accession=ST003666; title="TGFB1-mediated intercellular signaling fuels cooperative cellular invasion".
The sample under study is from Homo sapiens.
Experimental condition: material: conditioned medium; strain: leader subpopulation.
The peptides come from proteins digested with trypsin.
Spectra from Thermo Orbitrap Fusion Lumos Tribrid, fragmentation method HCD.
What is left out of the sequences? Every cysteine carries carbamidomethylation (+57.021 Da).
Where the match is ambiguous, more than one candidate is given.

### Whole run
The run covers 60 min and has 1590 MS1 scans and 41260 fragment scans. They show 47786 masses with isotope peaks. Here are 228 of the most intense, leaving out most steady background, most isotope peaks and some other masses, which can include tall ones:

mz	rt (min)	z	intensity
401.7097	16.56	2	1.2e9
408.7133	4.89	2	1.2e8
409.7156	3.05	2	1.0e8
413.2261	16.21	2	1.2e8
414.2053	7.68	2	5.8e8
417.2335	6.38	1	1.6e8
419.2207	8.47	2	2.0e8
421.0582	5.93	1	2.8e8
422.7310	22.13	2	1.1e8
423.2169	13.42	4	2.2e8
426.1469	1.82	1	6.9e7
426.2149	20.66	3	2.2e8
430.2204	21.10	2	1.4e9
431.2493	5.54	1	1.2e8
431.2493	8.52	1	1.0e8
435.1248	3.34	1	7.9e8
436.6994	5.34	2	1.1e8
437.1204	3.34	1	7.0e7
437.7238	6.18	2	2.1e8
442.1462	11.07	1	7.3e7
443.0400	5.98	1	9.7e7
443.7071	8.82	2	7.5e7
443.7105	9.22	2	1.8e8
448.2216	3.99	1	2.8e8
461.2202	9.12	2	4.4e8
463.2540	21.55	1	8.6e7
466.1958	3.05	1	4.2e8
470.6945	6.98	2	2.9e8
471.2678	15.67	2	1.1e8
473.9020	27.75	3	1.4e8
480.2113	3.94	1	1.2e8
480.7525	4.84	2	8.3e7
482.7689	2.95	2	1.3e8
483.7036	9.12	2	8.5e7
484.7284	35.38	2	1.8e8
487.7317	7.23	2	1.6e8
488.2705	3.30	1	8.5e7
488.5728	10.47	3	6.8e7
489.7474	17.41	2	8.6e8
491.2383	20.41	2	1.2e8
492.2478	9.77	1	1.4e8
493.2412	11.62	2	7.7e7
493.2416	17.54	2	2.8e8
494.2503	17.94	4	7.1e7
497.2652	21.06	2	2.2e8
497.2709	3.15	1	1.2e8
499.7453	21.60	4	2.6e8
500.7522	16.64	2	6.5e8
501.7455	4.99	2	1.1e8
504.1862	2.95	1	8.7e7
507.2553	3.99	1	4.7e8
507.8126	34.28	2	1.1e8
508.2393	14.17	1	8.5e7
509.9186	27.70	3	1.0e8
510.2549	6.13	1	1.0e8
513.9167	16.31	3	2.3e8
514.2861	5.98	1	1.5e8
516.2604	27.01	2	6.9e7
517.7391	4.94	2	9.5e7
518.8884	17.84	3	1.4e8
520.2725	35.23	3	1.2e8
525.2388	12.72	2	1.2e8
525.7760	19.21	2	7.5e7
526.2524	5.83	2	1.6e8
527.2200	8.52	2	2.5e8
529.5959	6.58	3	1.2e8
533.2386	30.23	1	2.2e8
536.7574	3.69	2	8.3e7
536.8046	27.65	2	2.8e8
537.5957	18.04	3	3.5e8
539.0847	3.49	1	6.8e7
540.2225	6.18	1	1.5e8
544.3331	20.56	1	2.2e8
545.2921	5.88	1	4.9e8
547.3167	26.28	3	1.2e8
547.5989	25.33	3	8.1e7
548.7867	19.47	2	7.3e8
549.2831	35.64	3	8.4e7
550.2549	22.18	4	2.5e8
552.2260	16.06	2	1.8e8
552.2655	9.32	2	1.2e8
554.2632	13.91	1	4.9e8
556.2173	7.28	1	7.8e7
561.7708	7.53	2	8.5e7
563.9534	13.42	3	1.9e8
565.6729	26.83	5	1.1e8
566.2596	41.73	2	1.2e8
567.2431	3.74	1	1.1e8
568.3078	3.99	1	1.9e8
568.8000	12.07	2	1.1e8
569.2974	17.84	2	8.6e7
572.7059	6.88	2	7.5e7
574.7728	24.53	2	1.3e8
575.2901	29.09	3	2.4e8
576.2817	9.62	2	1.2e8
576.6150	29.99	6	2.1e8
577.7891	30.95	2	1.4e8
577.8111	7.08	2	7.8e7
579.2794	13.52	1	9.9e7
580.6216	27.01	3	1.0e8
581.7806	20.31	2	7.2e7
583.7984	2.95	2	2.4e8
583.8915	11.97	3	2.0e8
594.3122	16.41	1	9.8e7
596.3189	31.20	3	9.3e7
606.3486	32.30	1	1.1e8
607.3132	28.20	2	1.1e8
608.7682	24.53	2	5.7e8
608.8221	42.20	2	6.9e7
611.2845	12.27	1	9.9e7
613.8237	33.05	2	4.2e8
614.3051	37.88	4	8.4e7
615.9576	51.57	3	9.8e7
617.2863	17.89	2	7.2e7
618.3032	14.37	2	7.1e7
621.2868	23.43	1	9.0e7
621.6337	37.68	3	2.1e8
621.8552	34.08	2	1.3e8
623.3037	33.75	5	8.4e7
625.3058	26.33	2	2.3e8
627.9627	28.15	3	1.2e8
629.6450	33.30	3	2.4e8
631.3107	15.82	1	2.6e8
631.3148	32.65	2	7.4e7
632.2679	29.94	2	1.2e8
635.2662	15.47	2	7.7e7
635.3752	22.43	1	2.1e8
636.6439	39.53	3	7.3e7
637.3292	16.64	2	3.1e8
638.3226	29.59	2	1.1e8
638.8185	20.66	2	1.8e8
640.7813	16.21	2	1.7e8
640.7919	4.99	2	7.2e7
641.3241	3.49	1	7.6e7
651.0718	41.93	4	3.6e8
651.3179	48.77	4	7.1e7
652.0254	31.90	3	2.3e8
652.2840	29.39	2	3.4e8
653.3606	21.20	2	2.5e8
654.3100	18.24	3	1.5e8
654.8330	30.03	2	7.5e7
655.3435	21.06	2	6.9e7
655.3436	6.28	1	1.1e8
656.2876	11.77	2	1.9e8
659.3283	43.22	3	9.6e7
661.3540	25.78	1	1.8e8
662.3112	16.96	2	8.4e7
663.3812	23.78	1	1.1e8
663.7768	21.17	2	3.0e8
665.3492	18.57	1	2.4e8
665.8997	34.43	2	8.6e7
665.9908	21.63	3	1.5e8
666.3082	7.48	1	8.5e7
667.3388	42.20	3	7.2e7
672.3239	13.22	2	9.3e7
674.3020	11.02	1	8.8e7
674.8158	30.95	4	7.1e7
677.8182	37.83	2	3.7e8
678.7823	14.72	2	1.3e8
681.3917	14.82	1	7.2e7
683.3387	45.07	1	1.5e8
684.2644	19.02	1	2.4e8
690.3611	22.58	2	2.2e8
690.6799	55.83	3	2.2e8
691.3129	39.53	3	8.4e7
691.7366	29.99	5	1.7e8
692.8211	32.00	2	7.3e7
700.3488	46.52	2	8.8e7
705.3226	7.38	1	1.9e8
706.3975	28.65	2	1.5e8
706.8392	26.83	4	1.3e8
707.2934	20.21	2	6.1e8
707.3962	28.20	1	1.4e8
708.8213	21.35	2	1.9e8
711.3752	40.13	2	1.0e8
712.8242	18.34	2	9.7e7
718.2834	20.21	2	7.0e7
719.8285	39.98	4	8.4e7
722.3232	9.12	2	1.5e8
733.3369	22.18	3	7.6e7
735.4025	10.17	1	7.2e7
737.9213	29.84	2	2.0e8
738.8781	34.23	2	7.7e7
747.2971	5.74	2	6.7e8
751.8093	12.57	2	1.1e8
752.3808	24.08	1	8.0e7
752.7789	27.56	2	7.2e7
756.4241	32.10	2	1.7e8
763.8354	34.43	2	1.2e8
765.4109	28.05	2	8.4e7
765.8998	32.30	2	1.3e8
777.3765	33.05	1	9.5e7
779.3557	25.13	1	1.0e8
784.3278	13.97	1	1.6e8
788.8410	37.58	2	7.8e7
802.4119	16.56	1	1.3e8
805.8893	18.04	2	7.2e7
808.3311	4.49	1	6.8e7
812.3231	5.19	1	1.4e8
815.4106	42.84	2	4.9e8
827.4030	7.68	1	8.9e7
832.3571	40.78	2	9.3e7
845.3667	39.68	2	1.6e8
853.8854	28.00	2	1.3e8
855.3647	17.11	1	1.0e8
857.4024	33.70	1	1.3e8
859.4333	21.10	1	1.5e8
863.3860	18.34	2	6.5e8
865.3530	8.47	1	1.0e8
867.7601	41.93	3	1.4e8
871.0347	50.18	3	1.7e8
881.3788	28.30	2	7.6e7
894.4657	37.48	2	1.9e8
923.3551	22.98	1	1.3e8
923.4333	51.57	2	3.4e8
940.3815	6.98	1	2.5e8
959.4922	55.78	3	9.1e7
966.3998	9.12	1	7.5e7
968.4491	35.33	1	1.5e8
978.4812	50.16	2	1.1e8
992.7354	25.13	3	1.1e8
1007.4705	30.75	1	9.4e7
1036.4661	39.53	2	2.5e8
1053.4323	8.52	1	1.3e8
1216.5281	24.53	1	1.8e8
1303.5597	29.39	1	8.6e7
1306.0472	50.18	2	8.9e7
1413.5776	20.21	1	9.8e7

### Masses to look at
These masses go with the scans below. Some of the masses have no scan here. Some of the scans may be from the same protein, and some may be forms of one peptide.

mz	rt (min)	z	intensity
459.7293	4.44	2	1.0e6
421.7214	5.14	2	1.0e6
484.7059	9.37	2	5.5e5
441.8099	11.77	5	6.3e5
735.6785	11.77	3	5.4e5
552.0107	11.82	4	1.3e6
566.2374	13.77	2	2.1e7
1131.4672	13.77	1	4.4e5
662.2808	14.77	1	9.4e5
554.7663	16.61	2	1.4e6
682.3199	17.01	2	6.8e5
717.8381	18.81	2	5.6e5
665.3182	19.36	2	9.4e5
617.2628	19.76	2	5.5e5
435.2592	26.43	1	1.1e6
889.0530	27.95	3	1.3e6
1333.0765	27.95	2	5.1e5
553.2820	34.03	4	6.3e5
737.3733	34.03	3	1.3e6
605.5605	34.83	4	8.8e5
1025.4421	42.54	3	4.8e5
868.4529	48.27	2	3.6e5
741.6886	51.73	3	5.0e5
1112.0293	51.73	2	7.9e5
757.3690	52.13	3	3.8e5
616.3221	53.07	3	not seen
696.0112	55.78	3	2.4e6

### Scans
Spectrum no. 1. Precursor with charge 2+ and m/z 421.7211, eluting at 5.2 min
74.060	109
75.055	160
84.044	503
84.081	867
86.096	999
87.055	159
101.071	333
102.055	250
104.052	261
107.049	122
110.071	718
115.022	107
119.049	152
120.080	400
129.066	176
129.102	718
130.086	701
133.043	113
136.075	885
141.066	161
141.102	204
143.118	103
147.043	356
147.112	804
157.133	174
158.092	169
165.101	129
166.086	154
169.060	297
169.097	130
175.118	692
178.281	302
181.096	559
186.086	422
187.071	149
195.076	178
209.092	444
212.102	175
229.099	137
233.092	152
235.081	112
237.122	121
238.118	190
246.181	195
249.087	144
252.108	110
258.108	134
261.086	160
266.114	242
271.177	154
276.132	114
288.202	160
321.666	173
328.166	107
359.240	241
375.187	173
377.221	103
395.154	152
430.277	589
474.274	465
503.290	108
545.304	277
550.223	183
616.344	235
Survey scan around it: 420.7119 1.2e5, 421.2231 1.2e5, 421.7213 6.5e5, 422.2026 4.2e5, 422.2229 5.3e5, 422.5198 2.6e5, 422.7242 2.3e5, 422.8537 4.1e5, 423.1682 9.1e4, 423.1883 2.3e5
Best match: EPADAAIR
P(correct): 99%
Close rivals: nothing close
Protein: Mannosyl-oligosaccharide 1,2-alpha-mannosidase IA (MAN1A1, P33908)
Assigned peaks: Imm-E-H2O at 84.044, Imm-L/I at 86.096, a1 at 102.055, y1-NH3 at 158.092, y1 at 175.118, b2-H2O at 209.092, internal-ADA at 258.108, y2-NH3 at 271.177, y2 at 288.202, y3 at 359.240, b4-H2O at 395.154, y4 at 430.277, y5 at 545.304, y6 at 616.344

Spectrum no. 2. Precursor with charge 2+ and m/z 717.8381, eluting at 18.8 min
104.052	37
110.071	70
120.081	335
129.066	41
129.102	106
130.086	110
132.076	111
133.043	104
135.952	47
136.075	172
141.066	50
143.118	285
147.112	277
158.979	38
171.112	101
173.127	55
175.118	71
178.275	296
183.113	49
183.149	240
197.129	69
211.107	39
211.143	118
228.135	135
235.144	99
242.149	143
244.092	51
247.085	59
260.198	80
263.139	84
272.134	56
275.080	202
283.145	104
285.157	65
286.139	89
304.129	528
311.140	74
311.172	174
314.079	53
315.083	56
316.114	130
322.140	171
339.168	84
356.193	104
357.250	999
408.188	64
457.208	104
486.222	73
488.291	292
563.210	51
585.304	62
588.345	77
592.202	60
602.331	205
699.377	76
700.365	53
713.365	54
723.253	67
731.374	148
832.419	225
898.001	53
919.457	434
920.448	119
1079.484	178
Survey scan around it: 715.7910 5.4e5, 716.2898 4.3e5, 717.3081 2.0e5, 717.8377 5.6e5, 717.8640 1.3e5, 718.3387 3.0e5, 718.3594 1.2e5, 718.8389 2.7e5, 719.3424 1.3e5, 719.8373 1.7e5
Best match: AGLNCSTENMPIK
P(correct): 99%
Close rivals: nothing close
Protein: Eukaryotic translation initiation factor 2 subunit 1 (EIF2S1, P05198)
Assigned peaks: Imm-M at 104.052, b2 at 129.066, y1-H2O at 129.102, y1-NH3 at 130.086, Imm-C(cam) at 133.043, y1 at 147.112, b3 at 242.149, y2 at 260.198, internal-GLN at 285.157, b4-NH3 at 339.168, b4 at 356.193, y3 at 357.250, y4 at 488.291, y5-NH3 at 585.304, y5 at 602.331, y6-H2O at 713.365, y6 at 731.374, y7 at 832.419, y8 at 919.457, y9 at 1079.484

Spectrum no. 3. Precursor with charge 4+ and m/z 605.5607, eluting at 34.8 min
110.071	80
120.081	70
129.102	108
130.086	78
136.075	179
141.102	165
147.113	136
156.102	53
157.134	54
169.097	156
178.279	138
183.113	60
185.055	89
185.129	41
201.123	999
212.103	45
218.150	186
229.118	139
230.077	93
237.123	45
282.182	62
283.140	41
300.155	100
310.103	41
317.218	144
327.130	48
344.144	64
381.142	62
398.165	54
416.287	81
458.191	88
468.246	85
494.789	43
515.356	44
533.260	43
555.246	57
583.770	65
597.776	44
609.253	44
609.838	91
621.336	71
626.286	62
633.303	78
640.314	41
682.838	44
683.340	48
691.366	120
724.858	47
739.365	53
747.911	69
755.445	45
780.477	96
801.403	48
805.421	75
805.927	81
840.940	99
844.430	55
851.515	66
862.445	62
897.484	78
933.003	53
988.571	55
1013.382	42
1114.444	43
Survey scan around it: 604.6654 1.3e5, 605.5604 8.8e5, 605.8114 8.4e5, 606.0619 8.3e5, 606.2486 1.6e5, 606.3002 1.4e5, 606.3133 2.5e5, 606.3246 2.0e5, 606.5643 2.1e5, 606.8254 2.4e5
Best match: N[+0.9840]IDNPALADIYTEHAHQVVVAK
P(correct): 95%
Close rivals: nothing close
Protein: WD repeat-containing protein 1 (WDR1, O75083)
Assigned peaks: Imm-H at 110.071, y1-H2O at 129.102, y1-NH3 at 130.086, Imm-Y at 136.075, internal-PA-CO at 141.102, y1 at 147.113, internal-AL-CO at 157.134, internal-PA at 169.097, internal-AL at 185.129, a2 at 201.123, internal-NP at 212.103, y2 at 218.150, b2 at 229.118, internal-DN at 230.077, internal-PAL at 282.182, internal-NPA at 283.140, internal-LAD at 300.155, y3 at 317.218, internal-DNP at 327.130, b3 at 344.144, internal-DNPA at 398.165, y4 at 416.287, b4 at 458.191, internal-PALAD at 468.246, y9++ at 494.789, y5 at 515.356, b5 at 555.246, b6-NH3 at 609.253, y11++ at 609.838, b6 at 626.286, y12++ at 691.366, b7 at 739.365, y13++ at 747.911, y7 at 780.477, y14++ at 805.421, y14++ 13C at 805.927, y15++ at 840.940, y8 at 851.515, y16++ at 897.484, y17++ at 933.003, y9 at 988.571

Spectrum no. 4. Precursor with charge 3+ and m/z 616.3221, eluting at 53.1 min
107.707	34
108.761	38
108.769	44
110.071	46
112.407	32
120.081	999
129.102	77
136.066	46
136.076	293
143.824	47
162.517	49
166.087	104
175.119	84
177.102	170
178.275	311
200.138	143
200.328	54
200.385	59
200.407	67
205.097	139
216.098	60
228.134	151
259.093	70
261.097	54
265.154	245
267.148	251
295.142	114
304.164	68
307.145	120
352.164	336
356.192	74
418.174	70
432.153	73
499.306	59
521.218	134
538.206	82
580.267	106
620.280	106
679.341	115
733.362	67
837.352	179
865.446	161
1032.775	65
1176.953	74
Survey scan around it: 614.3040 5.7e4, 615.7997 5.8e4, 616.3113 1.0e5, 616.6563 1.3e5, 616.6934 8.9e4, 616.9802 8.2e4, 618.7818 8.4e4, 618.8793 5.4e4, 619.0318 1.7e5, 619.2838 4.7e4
Best match: NIGPTLDGTISVVFEER
P(correct): 90%
Close rivals: nothing close
Protein: Plasma alpha-L-fucosidase (FUCA2, Q9BTY2)
Assigned peaks: Imm-F at 120.081, y1 at 175.119, a2 at 200.138, b2 at 228.134, b3-H2O at 267.148, y2 at 304.164, y4 at 580.267, y5 at 679.341, y7 at 865.446

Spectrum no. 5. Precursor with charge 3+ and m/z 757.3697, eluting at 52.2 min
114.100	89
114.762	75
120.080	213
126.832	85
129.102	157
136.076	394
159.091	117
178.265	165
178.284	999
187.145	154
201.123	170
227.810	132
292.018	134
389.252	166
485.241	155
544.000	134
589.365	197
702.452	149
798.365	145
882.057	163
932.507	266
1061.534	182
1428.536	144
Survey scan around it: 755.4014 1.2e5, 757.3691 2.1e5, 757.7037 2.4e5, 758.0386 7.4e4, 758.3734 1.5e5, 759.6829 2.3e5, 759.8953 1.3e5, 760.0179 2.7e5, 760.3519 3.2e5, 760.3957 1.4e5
Best match: EPLYYWQQTEDDLTVTIR
P(correct): 90%
Close rivals: nothing close
Protein: NudC domain-containing protein 1 (NUDCD1, Q96RS6)
Assigned peaks: Imm-Y at 136.076, Imm-W at 159.091, y3 at 389.252, b4-H2O at 485.241, y5 at 589.365, y6 at 702.452, y8 at 932.507

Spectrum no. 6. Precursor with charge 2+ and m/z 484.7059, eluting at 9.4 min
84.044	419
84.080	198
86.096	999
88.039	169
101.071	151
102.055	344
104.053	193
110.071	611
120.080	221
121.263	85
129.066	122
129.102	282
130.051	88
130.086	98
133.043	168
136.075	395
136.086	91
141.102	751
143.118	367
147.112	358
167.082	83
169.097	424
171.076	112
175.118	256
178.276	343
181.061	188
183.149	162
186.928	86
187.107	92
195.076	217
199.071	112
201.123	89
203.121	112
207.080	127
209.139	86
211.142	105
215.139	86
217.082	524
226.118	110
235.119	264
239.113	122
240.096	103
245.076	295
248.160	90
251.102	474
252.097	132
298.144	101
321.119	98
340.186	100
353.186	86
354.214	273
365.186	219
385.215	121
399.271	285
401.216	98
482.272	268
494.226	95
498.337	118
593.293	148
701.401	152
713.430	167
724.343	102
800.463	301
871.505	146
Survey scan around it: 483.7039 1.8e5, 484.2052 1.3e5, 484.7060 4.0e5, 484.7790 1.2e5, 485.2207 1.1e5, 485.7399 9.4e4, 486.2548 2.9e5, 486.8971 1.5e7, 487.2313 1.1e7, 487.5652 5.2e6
Best match: DEMVESMK
P(correct): 80%
Close rivals: something else - 20%
Protein: 14-3-3 protein epsilon (YWHAE, P62258), if the peptide is right
Assigned peaks: Imm-E-H2O at 84.044, Imm-K-NH3 at 84.080, a1 at 88.039, Imm-E at 102.055, Imm-M at 104.053, y1-H2O at 129.102, y1-NH3 at 130.086, y1 at 147.112, a2 at 217.082, b2 at 245.076, y3 at 365.186, y4 at 494.226, y5 at 593.293

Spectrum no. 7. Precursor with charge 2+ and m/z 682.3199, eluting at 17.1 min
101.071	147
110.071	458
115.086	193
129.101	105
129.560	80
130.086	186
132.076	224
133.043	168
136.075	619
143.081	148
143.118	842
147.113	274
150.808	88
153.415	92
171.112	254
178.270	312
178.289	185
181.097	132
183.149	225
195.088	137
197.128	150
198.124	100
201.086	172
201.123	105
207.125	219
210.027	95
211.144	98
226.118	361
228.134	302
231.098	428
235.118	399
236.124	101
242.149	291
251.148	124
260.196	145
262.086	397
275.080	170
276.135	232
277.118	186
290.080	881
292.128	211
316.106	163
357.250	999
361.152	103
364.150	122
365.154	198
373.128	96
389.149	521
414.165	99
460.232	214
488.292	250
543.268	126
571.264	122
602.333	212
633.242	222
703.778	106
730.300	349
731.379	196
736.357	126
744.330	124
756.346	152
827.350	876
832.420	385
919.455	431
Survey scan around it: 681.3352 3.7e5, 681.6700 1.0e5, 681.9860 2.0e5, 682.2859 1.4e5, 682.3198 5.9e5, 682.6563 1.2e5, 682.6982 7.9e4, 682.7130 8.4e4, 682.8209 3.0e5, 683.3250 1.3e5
Compared with scan 2, this peptide measures about 71.04 Da lighter. Recurring here: that scan's y1, y2, y3, y4, y5, y6, y7 and y8. Moved by the same mass: scan 2's b3 to 171.112 (b2 here).
Best match: GLNCSTENMPIK
P(correct): 99%
Close rivals: nothing close
Protein: Eukaryotic translation initiation factor 2 subunit 1 (EIF2S1, P05198)
Assigned peaks: y1-H2O at 129.101, y1-NH3 at 130.086, Imm-C(cam) at 133.043, a2 at 143.118, y1 at 147.113, b2 at 171.112, y2 at 260.196, y3 at 357.250, y8++ at 460.232, y4 at 488.292, y5 at 602.333, y6 at 731.379, y7 at 832.420, y8 at 919.455

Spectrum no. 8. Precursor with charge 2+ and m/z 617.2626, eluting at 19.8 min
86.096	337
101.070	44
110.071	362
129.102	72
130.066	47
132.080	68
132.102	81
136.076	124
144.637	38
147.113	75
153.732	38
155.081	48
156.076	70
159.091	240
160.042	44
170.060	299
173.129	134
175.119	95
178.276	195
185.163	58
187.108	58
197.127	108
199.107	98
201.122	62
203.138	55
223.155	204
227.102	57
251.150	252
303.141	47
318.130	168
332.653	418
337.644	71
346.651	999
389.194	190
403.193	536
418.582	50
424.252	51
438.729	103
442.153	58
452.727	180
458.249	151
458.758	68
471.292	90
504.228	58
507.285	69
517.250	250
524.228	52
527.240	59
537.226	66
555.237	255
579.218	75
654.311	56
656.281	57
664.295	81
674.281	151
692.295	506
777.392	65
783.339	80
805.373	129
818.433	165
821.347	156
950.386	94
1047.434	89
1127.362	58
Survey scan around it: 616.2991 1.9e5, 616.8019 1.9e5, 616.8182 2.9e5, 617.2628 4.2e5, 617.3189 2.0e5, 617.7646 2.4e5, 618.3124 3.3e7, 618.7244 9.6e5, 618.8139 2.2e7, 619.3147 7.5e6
Best match: WPEELECDR
P(correct): 99%
Close rivals: nothing close
Protein: Frizzled-6 (FZD6, O60353)
Assigned peaks: Imm-L/I at 86.096, Imm-W at 159.091, y1 at 175.119, y5-H2O++ at 337.644, y5++ at 346.651, y8++ at 524.228, y4 at 579.218, y5-H2O at 674.281, y5 at 692.295, y6 at 821.347, y7 at 950.386, y8 at 1047.434

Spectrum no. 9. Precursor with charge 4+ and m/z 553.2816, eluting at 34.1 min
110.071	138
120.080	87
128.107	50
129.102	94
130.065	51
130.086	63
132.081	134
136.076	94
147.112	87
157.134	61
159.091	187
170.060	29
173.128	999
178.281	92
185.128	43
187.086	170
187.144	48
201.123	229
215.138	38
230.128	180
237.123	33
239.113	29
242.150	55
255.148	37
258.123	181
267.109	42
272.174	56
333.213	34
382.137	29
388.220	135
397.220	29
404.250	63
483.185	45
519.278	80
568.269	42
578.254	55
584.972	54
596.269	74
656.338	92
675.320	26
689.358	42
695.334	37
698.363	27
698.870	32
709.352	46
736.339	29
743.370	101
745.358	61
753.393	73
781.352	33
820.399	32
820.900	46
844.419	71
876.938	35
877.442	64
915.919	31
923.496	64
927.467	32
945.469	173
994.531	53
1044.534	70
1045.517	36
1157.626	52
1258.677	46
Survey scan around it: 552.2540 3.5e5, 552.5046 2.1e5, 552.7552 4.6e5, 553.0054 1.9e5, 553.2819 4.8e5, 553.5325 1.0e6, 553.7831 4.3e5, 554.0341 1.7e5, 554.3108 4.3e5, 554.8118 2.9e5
Best match: SLAWLDEHTLVTTSHDASVK
P(correct): 99%
Close rivals: nothing close
Protein: WD repeat-containing protein 1 (WDR1, O75083)
Assigned peaks: Imm-H at 110.071, y1-H2O at 129.102, y1-NH3 at 130.086, y1 at 147.112, internal-LA-CO at 157.134, Imm-W at 159.091, a2 at 173.128, internal-LA at 185.128, internal-TL-CO at 187.144, b2 at 201.123, internal-TL at 215.138, internal-AW-CO at 230.128, internal-HT at 239.113, internal-AW at 258.123, internal-EH at 267.109, y3 at 333.213, internal-DEH at 382.137, y4 at 404.250, internal-DEHT at 483.185, y5 at 519.278, y16+++ at 584.972, y6 at 656.338, y13-H2O++ at 689.358, y13++ at 698.363, y13++ 13C at 698.870, y7 at 743.370, y15++ at 820.399, y15++ 13C at 820.900, y8 at 844.419, y16++ at 876.938, y16++ 13C at 877.442, y9-H2O at 927.467, y9 at 945.469, y10 at 1044.534, y11 at 1157.626, y12 at 1258.677

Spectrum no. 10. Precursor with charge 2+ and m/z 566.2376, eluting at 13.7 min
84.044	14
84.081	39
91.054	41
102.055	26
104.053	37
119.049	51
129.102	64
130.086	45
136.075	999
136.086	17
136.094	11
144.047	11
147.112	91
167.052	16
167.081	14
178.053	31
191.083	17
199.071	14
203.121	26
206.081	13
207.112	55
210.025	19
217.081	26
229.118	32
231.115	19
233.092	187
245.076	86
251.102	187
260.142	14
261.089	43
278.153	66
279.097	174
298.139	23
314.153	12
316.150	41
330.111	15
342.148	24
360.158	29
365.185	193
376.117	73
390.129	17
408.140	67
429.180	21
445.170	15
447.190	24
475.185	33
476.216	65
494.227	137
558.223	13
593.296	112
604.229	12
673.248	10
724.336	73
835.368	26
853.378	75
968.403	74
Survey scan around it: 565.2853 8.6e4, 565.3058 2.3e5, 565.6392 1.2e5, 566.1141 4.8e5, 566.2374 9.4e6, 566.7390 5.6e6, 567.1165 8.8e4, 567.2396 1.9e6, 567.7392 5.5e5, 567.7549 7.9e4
Best match: YDEMVESMK
P(correct): 99%
Close rivals: nothing close
Protein: 14-3-3 protein epsilon (YWHAE, P62258)
Assigned peaks: Imm-E-H2O at 84.044, Imm-K-NH3 at 84.081, Imm-E at 102.055, Imm-M at 104.053, y1-H2O at 129.102, y1-NH3 at 130.086, Imm-Y at 136.075, y1 at 147.112, internal-ES-H2O at 199.071, internal-MV-CO at 203.121, internal-ES at 217.081, internal-VE at 229.118, internal-MV at 231.115, internal-DE at 245.076, a2 at 251.102, y2-H2O at 260.142, b2-H2O at 261.089, y2 at 278.153, b2 at 279.097, internal-VES-H2O at 298.139, internal-VES at 316.150, internal-EMV-H2O at 342.148, internal-EMV at 360.158, y3 at 365.185, internal-DEM at 376.117, b3-H2O at 390.129, b3 at 408.140, internal-MVES at 447.190, internal-DEMV at 475.185, y4-H2O at 476.216, y4 at 494.227, y5 at 593.296, y6 at 724.336, y7-H2O at 835.368, y7 at 853.378, y8 at 968.403

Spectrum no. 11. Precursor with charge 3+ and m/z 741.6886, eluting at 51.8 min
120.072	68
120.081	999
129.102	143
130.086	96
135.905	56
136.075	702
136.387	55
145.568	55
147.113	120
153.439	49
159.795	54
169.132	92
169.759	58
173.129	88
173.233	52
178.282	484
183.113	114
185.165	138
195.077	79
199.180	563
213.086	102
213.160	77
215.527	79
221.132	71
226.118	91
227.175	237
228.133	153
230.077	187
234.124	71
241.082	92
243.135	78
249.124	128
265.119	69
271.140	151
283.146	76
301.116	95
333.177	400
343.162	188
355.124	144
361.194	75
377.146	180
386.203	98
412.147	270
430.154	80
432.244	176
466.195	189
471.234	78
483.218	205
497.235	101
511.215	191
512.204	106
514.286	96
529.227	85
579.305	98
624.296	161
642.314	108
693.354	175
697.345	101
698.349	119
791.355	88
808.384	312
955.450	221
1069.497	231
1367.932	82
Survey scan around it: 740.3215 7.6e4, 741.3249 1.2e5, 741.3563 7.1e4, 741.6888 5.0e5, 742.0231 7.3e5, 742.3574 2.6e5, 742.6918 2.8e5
Best match: EENGVLVLNDANFDNFVADK
P(correct): 99%
Close rivals: nothing close
Protein: Protein disulfide-isomerase A4 (PDIA4, P13667)
Assigned peaks: Imm-F at 120.081, y1-H2O at 129.102, y1-NH3 at 130.086, y1 at 147.113, internal-VL-CO at 185.165, internal-VL at 213.160, internal-LN at 228.133, internal-ND at 230.077, b2-H2O at 241.082, internal-NGV at 271.140, internal-ENG at 301.116, y3 at 333.177, internal-LND at 343.162, b3-H2O at 355.124, internal-NFD at 377.146, b4-H2O at 412.147, b4 at 430.154, y4 at 432.244, b5-H2O at 511.215, b5-NH3 at 512.204, b5 at 529.227, y5 at 579.305, b6-H2O at 624.296, b6 at 642.314, y6 at 693.354, y7-NH3 at 791.355, y7 at 808.384, y8 at 955.450, y9 at 1069.497

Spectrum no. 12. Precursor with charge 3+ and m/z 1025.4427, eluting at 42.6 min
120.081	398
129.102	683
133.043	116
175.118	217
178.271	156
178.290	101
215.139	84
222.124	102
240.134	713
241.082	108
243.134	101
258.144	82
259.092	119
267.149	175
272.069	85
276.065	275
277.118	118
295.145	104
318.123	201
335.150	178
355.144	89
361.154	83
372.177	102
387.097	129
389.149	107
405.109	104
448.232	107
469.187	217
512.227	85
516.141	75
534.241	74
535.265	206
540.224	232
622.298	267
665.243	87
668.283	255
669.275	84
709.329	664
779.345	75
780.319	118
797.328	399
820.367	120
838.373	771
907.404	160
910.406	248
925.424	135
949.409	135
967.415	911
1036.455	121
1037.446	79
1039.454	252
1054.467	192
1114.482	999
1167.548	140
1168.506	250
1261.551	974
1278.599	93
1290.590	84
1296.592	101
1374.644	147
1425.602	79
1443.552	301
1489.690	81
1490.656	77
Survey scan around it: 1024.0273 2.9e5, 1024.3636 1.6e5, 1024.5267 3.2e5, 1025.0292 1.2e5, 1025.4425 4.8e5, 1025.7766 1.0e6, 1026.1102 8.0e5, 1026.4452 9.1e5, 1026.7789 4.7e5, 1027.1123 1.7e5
Best match: EKPPCNAQELEECDIFFEESSSLCR
P(correct): 99%
Close rivals: nothing close
Protein: NudC domain-containing protein 1 (NUDCD1, Q96RS6)
Assigned peaks: Imm-F at 120.081, Imm-C(cam) at 133.043, y1 at 175.118, internal-EL-CO at 215.139, b2-H2O at 240.134, internal-EE-H2O at 241.082, internal-EL at 243.134, b2 at 258.144, internal-EE at 259.092, internal-FF-CO at 267.149, internal-CD at 276.065, internal-FE at 277.118, internal-FF at 295.145, y2-NH3 at 318.123, y2 at 335.150, internal-PPC at 355.144, internal-SLC at 361.154, internal-ELE at 372.177, internal-ECD-H2O at 387.097, internal-CDI at 389.149, internal-ECD at 405.109, y3 at 448.232, internal-PPCN at 469.187, y4 at 535.265, internal-PPCNA at 540.224, y5 at 622.298, internal-PPCNAQ at 668.283, y6 at 709.329, b7-H2O at 779.345, y7-H2O at 820.367, y7 at 838.373, b8 at 925.424, y8-H2O at 949.409, y8 at 967.415, b9-H2O at 1036.455, b9-NH3 at 1037.446, b9 at 1054.467, y9 at 1114.482, b10 at 1167.548, y10 at 1261.551, b11 at 1296.592, y11 at 1374.644

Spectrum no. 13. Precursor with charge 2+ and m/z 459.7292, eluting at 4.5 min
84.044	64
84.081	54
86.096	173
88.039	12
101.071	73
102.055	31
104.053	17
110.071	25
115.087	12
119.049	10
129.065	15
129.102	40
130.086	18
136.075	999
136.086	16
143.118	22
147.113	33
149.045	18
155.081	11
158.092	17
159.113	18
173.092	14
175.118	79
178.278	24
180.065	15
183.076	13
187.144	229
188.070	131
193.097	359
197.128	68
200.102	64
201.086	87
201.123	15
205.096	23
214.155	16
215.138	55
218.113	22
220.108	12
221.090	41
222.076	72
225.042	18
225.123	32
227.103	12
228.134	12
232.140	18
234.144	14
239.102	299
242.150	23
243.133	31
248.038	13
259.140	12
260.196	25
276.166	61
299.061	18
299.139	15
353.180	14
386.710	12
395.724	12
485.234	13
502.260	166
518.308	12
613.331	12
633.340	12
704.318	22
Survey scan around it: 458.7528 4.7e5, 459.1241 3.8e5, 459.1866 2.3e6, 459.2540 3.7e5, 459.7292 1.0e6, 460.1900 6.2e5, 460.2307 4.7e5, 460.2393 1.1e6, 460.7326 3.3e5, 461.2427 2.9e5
Best match: TLSDPETR
P(correct): 95%
Close rivals: nothing close
Protein: WD repeat-containing protein 1 (WDR1, O75083)
Assigned peaks: Imm-E-H2O at 84.044, Imm-L/I at 86.096, Imm-D at 88.039, Imm-E at 102.055, y1-NH3 at 158.092, y1 at 175.118, a2 at 187.144, b2-H2O at 197.128, b2 at 215.138, y2-NH3 at 259.140, y2 at 276.166, y4-NH3 at 485.234, y4 at 502.260, y6 at 704.318

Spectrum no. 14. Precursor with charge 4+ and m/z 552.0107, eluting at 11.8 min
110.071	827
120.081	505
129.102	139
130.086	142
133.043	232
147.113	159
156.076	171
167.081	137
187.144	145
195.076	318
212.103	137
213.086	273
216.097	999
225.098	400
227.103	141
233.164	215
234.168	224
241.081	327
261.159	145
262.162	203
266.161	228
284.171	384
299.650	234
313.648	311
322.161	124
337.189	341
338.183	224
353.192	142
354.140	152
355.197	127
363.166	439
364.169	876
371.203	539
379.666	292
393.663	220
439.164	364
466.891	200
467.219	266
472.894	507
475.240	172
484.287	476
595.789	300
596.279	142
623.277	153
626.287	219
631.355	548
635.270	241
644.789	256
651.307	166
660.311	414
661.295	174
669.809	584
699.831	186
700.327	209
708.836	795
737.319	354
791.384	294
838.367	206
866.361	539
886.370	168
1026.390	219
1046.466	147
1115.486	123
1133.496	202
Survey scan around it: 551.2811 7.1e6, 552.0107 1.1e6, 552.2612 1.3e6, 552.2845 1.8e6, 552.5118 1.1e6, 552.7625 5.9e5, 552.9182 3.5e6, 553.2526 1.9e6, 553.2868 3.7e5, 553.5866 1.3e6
Best match: EGTLITDHPNIQNHCHYR
P(correct): 90%
Close rivals: nothing close
Protein: Disintegrin and metalloproteinase domain-containing protein 9 (ADAM9, Q13443)
Assigned peaks: Imm-H at 110.071, Imm-C(cam) at 133.043, y2 at 338.183, y3 at 475.240, y4 at 635.270, y10-NH3++ at 661.295, y10++ at 669.809, b13-NH3++ at 708.836, y6 at 886.370

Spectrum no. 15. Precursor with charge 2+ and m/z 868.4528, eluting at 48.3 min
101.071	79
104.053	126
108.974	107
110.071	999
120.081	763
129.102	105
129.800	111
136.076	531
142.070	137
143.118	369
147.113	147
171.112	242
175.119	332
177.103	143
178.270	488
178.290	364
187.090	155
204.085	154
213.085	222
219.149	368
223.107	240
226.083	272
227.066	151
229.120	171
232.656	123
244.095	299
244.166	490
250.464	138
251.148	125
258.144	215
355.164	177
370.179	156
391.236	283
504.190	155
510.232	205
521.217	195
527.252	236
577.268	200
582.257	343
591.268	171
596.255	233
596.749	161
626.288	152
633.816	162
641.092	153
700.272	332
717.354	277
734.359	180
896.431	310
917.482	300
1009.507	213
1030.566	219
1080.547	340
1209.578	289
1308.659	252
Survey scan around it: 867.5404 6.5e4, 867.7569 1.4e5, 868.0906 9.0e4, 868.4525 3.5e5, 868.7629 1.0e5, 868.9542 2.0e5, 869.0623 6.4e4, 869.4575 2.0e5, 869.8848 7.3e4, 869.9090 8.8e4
Best match: GLSYDGLLGNNQIFPK
P(correct): 90%
Close rivals: nothing close
Protein: Melanoma-associated antigen 4 (MAGEA4, P43358)
Assigned peaks: Imm-Q at 101.071, Imm-F at 120.081, y1-H2O at 129.102, Imm-Y at 136.076, a2 at 143.118, y1 at 147.113, b2 at 171.112, y2 at 244.166, b3 at 258.144, y3 at 391.236, y8 at 917.482, y9 at 1030.566

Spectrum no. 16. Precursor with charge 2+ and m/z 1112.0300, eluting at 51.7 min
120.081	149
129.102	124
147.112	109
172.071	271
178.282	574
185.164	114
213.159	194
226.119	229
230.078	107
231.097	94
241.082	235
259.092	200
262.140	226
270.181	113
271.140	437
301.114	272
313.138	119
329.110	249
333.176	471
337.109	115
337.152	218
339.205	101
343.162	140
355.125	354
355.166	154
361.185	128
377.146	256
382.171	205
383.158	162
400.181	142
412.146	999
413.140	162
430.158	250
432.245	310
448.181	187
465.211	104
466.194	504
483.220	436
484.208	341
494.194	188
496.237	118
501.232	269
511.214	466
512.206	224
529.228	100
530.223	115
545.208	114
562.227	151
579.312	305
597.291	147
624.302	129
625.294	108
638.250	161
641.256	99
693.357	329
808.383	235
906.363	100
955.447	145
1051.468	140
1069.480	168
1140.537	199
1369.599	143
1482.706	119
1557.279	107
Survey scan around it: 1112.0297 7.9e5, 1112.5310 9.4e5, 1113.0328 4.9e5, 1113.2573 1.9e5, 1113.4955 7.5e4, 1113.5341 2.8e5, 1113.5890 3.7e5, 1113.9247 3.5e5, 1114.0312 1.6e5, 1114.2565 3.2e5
The same neutral mass as scan 11, in a different charge state and at about the same time. Recurring here: that scan's b5, y1, y3, y4, y5, y6, y7 and y8.
Best match: EENGVLVLNDANFDNFVADK
P(correct): 99%
Close rivals: nothing close
Protein: Protein disulfide-isomerase A4 (PDIA4, P13667)
Assigned peaks: Imm-F at 120.081, y1-H2O at 129.102, y1 at 147.112, internal-NG at 172.071, internal-VL-CO at 185.164, internal-VL at 213.159, internal-ND at 230.078, a2 at 231.097, b2-H2O at 241.082, b2 at 259.092, y2 at 262.140, internal-GVL at 270.181, internal-NGV at 271.140, internal-ENG at 301.114, y3 at 333.176, internal-LND at 343.162, b3-H2O at 355.125, internal-NFV at 361.185, internal-NFD at 377.146, internal-ENGV at 400.181, b4-H2O at 412.146, b4 at 430.158, y4 at 432.245, internal-DANF at 448.181, a5 at 501.232, b5-H2O at 511.214, b5 at 529.228, y5 at 579.312, b6-H2O at 624.302, y6 at 693.357, y7 at 808.383, y8 at 955.447, y10 at 1140.537, y12 at 1369.599

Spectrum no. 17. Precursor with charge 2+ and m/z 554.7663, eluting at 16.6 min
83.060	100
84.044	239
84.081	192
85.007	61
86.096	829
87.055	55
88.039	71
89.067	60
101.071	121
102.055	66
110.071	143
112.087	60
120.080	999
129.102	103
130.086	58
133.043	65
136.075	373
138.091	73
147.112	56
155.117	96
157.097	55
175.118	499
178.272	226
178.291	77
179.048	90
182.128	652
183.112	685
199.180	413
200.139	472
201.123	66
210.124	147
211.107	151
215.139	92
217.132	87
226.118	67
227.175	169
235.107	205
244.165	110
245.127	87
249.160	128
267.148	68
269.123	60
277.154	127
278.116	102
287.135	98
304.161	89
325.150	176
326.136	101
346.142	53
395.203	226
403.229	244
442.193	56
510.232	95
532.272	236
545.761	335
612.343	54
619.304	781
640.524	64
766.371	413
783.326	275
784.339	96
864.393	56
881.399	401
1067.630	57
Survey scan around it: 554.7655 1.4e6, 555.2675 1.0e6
Best match: QVDFSEVER
P(correct): 99%
Close rivals: nothing close
Protein: Plasminogen activator inhibitor 1 (SERPINE1, P05121)
Assigned peaks: Imm-E-H2O at 84.044, Imm-D at 88.039, a1 at 101.071, Imm-E at 102.055, Imm-R-NH3 at 112.087, Imm-F at 120.080, y1 at 175.118, a2 at 200.139, b2-H2O at 210.124, b2-NH3 at 211.107, internal-FS at 235.107, y2-NH3 at 287.135, y2 at 304.161, b3-H2O at 325.150, b3-NH3 at 326.136, y3 at 403.229, y4 at 532.272, p-H2O++ at 545.761, y5 at 619.304, y6 at 766.371, y7 at 881.399

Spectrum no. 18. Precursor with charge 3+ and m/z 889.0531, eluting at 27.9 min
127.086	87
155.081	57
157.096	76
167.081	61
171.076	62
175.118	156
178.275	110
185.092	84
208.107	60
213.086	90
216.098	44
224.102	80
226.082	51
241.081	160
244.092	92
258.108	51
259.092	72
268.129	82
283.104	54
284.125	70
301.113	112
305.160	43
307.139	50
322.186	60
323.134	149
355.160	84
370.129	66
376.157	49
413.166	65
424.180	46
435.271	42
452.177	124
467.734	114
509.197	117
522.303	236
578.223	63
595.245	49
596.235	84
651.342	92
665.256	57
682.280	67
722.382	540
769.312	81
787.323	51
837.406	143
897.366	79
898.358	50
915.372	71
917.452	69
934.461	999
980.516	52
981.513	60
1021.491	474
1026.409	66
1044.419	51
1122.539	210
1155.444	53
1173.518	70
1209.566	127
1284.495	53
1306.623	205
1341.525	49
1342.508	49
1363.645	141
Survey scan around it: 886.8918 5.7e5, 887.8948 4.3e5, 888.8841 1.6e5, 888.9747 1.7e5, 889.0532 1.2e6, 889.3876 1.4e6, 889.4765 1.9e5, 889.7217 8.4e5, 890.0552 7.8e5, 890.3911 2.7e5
Best match: QPNEGSSSQEEEGPSTSPDAESLFR
P(correct): 99%
Close rivals: nothing close
Protein: Melanoma-associated antigen 4 (MAGEA4, P43358)
Assigned peaks: internal-GP-CO at 127.086, internal-GP at 155.081, internal-PS-CO at 157.096, internal-PS-H2O at 167.081, y1 at 175.118, internal-PS at 185.092, b2-H2O at 208.107, internal-PD at 213.086, internal-SQ at 216.098, internal-NE-H2O at 226.082, internal-EE-H2O at 241.081, internal-NE at 244.092, internal-QE at 258.108, internal-EE at 259.092, internal-NEG-H2O at 283.104, internal-EGP at 284.125, internal-NEG at 301.113, y2-NH3 at 305.160, y2 at 322.186, b3-NH3 at 323.134, internal-EEGP at 413.166, y3 at 435.271, b4-NH3 at 452.177, y8++ at 467.734, b5-NH3 at 509.197, y4 at 522.303, b6-H2O at 595.245, b6-NH3 at 596.235, y5 at 651.342, b7-H2O at 682.280, y6 at 722.382, b8-H2O at 769.312, b8 at 787.323, y7 at 837.406, b9-H2O at 897.366, b9-NH3 at 898.358, b9 at 915.372, y8 at 934.461, y9 at 1021.491, b10-H2O at 1026.409, b10 at 1044.419, y10 at 1122.539, b11-H2O at 1155.444, y11 at 1209.566, b12-H2O at 1284.495, y12 at 1306.623, b13-H2O at 1341.525, b13-NH3 at 1342.508, y13 at 1363.645

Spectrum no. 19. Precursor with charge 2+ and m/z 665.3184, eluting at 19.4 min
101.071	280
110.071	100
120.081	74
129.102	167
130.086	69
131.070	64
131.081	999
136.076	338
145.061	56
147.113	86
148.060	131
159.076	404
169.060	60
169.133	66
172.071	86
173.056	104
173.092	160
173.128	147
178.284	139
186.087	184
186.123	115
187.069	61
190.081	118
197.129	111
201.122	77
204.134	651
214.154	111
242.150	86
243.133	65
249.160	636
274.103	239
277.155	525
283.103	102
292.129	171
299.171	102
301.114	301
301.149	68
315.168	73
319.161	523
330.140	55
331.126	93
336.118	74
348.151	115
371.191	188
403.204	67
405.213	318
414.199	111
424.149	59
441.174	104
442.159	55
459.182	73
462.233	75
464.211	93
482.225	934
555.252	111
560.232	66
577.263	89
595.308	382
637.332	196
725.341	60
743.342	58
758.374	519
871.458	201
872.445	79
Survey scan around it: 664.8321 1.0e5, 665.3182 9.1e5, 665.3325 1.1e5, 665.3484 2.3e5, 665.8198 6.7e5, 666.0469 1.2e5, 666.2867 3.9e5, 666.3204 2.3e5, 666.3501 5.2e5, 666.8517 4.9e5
Best match: SADGQIYIYDGK
P(correct): 99%
Close rivals: nothing close
Protein: WD repeat-containing protein 1 (WDR1, O75083)
Assigned peaks: Imm-Q at 101.071, y1-H2O at 129.102, y1-NH3 at 130.086, a2 at 131.081, Imm-Y at 136.076, internal-DG-CO at 145.061, y1 at 147.113, b2 at 159.076, internal-DG at 173.056, internal-GQ at 186.087, y2-H2O at 186.123, internal-AD at 187.069, y2 at 204.134, internal-QI-CO at 214.154, internal-QI at 242.150, internal-IY-CO at 249.160, b3 at 274.103, internal-IY at 277.155, internal-GQI at 299.171, internal-DGQ at 301.114, y3-H2O at 301.149, y3 at 319.161, b4 at 331.126, internal-YDG at 336.118, internal-QIY at 405.213, internal-DGQI at 414.199, b5-H2O at 441.174, b5-NH3 at 442.159, b5 at 459.182, internal-GQIY at 462.233, y4-H2O at 464.211, y4 at 482.225, y5 at 595.308, y6 at 758.374, y7 at 871.458

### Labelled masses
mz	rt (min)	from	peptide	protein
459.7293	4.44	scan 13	TLSDPETR	WDR1
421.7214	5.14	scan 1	EPADAAIR	MAN1A1
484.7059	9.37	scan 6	DEMVESMK (uncertain)	YWHAE, if the peptide is right
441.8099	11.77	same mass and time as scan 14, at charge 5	EGTLITDHPNIQNHCHYR	ADAM9
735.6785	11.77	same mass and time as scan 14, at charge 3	EGTLITDHPNIQNHCHYR	ADAM9
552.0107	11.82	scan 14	EGTLITDHPNIQNHCHYR	ADAM9
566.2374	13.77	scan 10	YDEMVESMK	YWHAE
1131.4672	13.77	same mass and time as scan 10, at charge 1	YDEMVESMK	YWHAE
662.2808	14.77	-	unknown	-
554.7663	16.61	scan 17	QVDFSEVER	SERPINE1
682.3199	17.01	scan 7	GLNCSTENMPIK	EIF2S1
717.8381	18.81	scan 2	AGLNCSTENMPIK	EIF2S1
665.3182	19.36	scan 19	SADGQIYIYDGK	WDR1
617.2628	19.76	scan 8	WPEELECDR	FZD6
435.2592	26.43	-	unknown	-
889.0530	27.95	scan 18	QPNEGSSSQEEEGPSTSPDAESLFR	MAGEA4
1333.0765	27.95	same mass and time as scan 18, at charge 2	QPNEGSSSQEEEGPSTSPDAESLFR	MAGEA4
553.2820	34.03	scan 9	SLAWLDEHTLVTTSHDASVK	WDR1
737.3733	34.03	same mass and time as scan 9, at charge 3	SLAWLDEHTLVTTSHDASVK	WDR1
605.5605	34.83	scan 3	N[+0.9840]IDNPALADIYTEHAHQVVVAK	WDR1
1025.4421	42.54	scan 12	EKPPCNAQELEECDIFFEESSSLCR	NUDCD1
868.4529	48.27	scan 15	GLSYDGLLGNNQIFPK	MAGEA4
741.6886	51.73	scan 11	EENGVLVLNDANFDNFVADK	PDIA4
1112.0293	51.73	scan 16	EENGVLVLNDANFDNFVADK	PDIA4
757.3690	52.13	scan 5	EPLYYWQQTEDDLTVTIR	NUDCD1
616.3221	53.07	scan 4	NIGPTLDGTISVVFEER	FUCA2
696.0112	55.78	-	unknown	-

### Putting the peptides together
- Scans 2 and 7: 2 peptides of Eukaryotic translation initiation factor 2 subunit 1 (EIF2S1, P05198). These scans cover residues 214-226 of its 315 residues.
- Scans 3, 9, 13 and 19: 4 peptides of WD repeat-containing protein 1 (WDR1, O75083). These scans cover residues 44-65, 208-219, 560-567 and 581-600 of its 606 residues.
- Scans 5 and 12: 2 peptides of NudC domain-containing protein 1 (NUDCD1, Q96RS6). These scans cover residues 275-292 and 398-422 of its 583 residues.
- Scans 15 and 18: 2 peptides of Melanoma-associated antigen 4 (MAGEA4, P43358). These scans cover residues 83-107 and 184-199 of its 317 residues.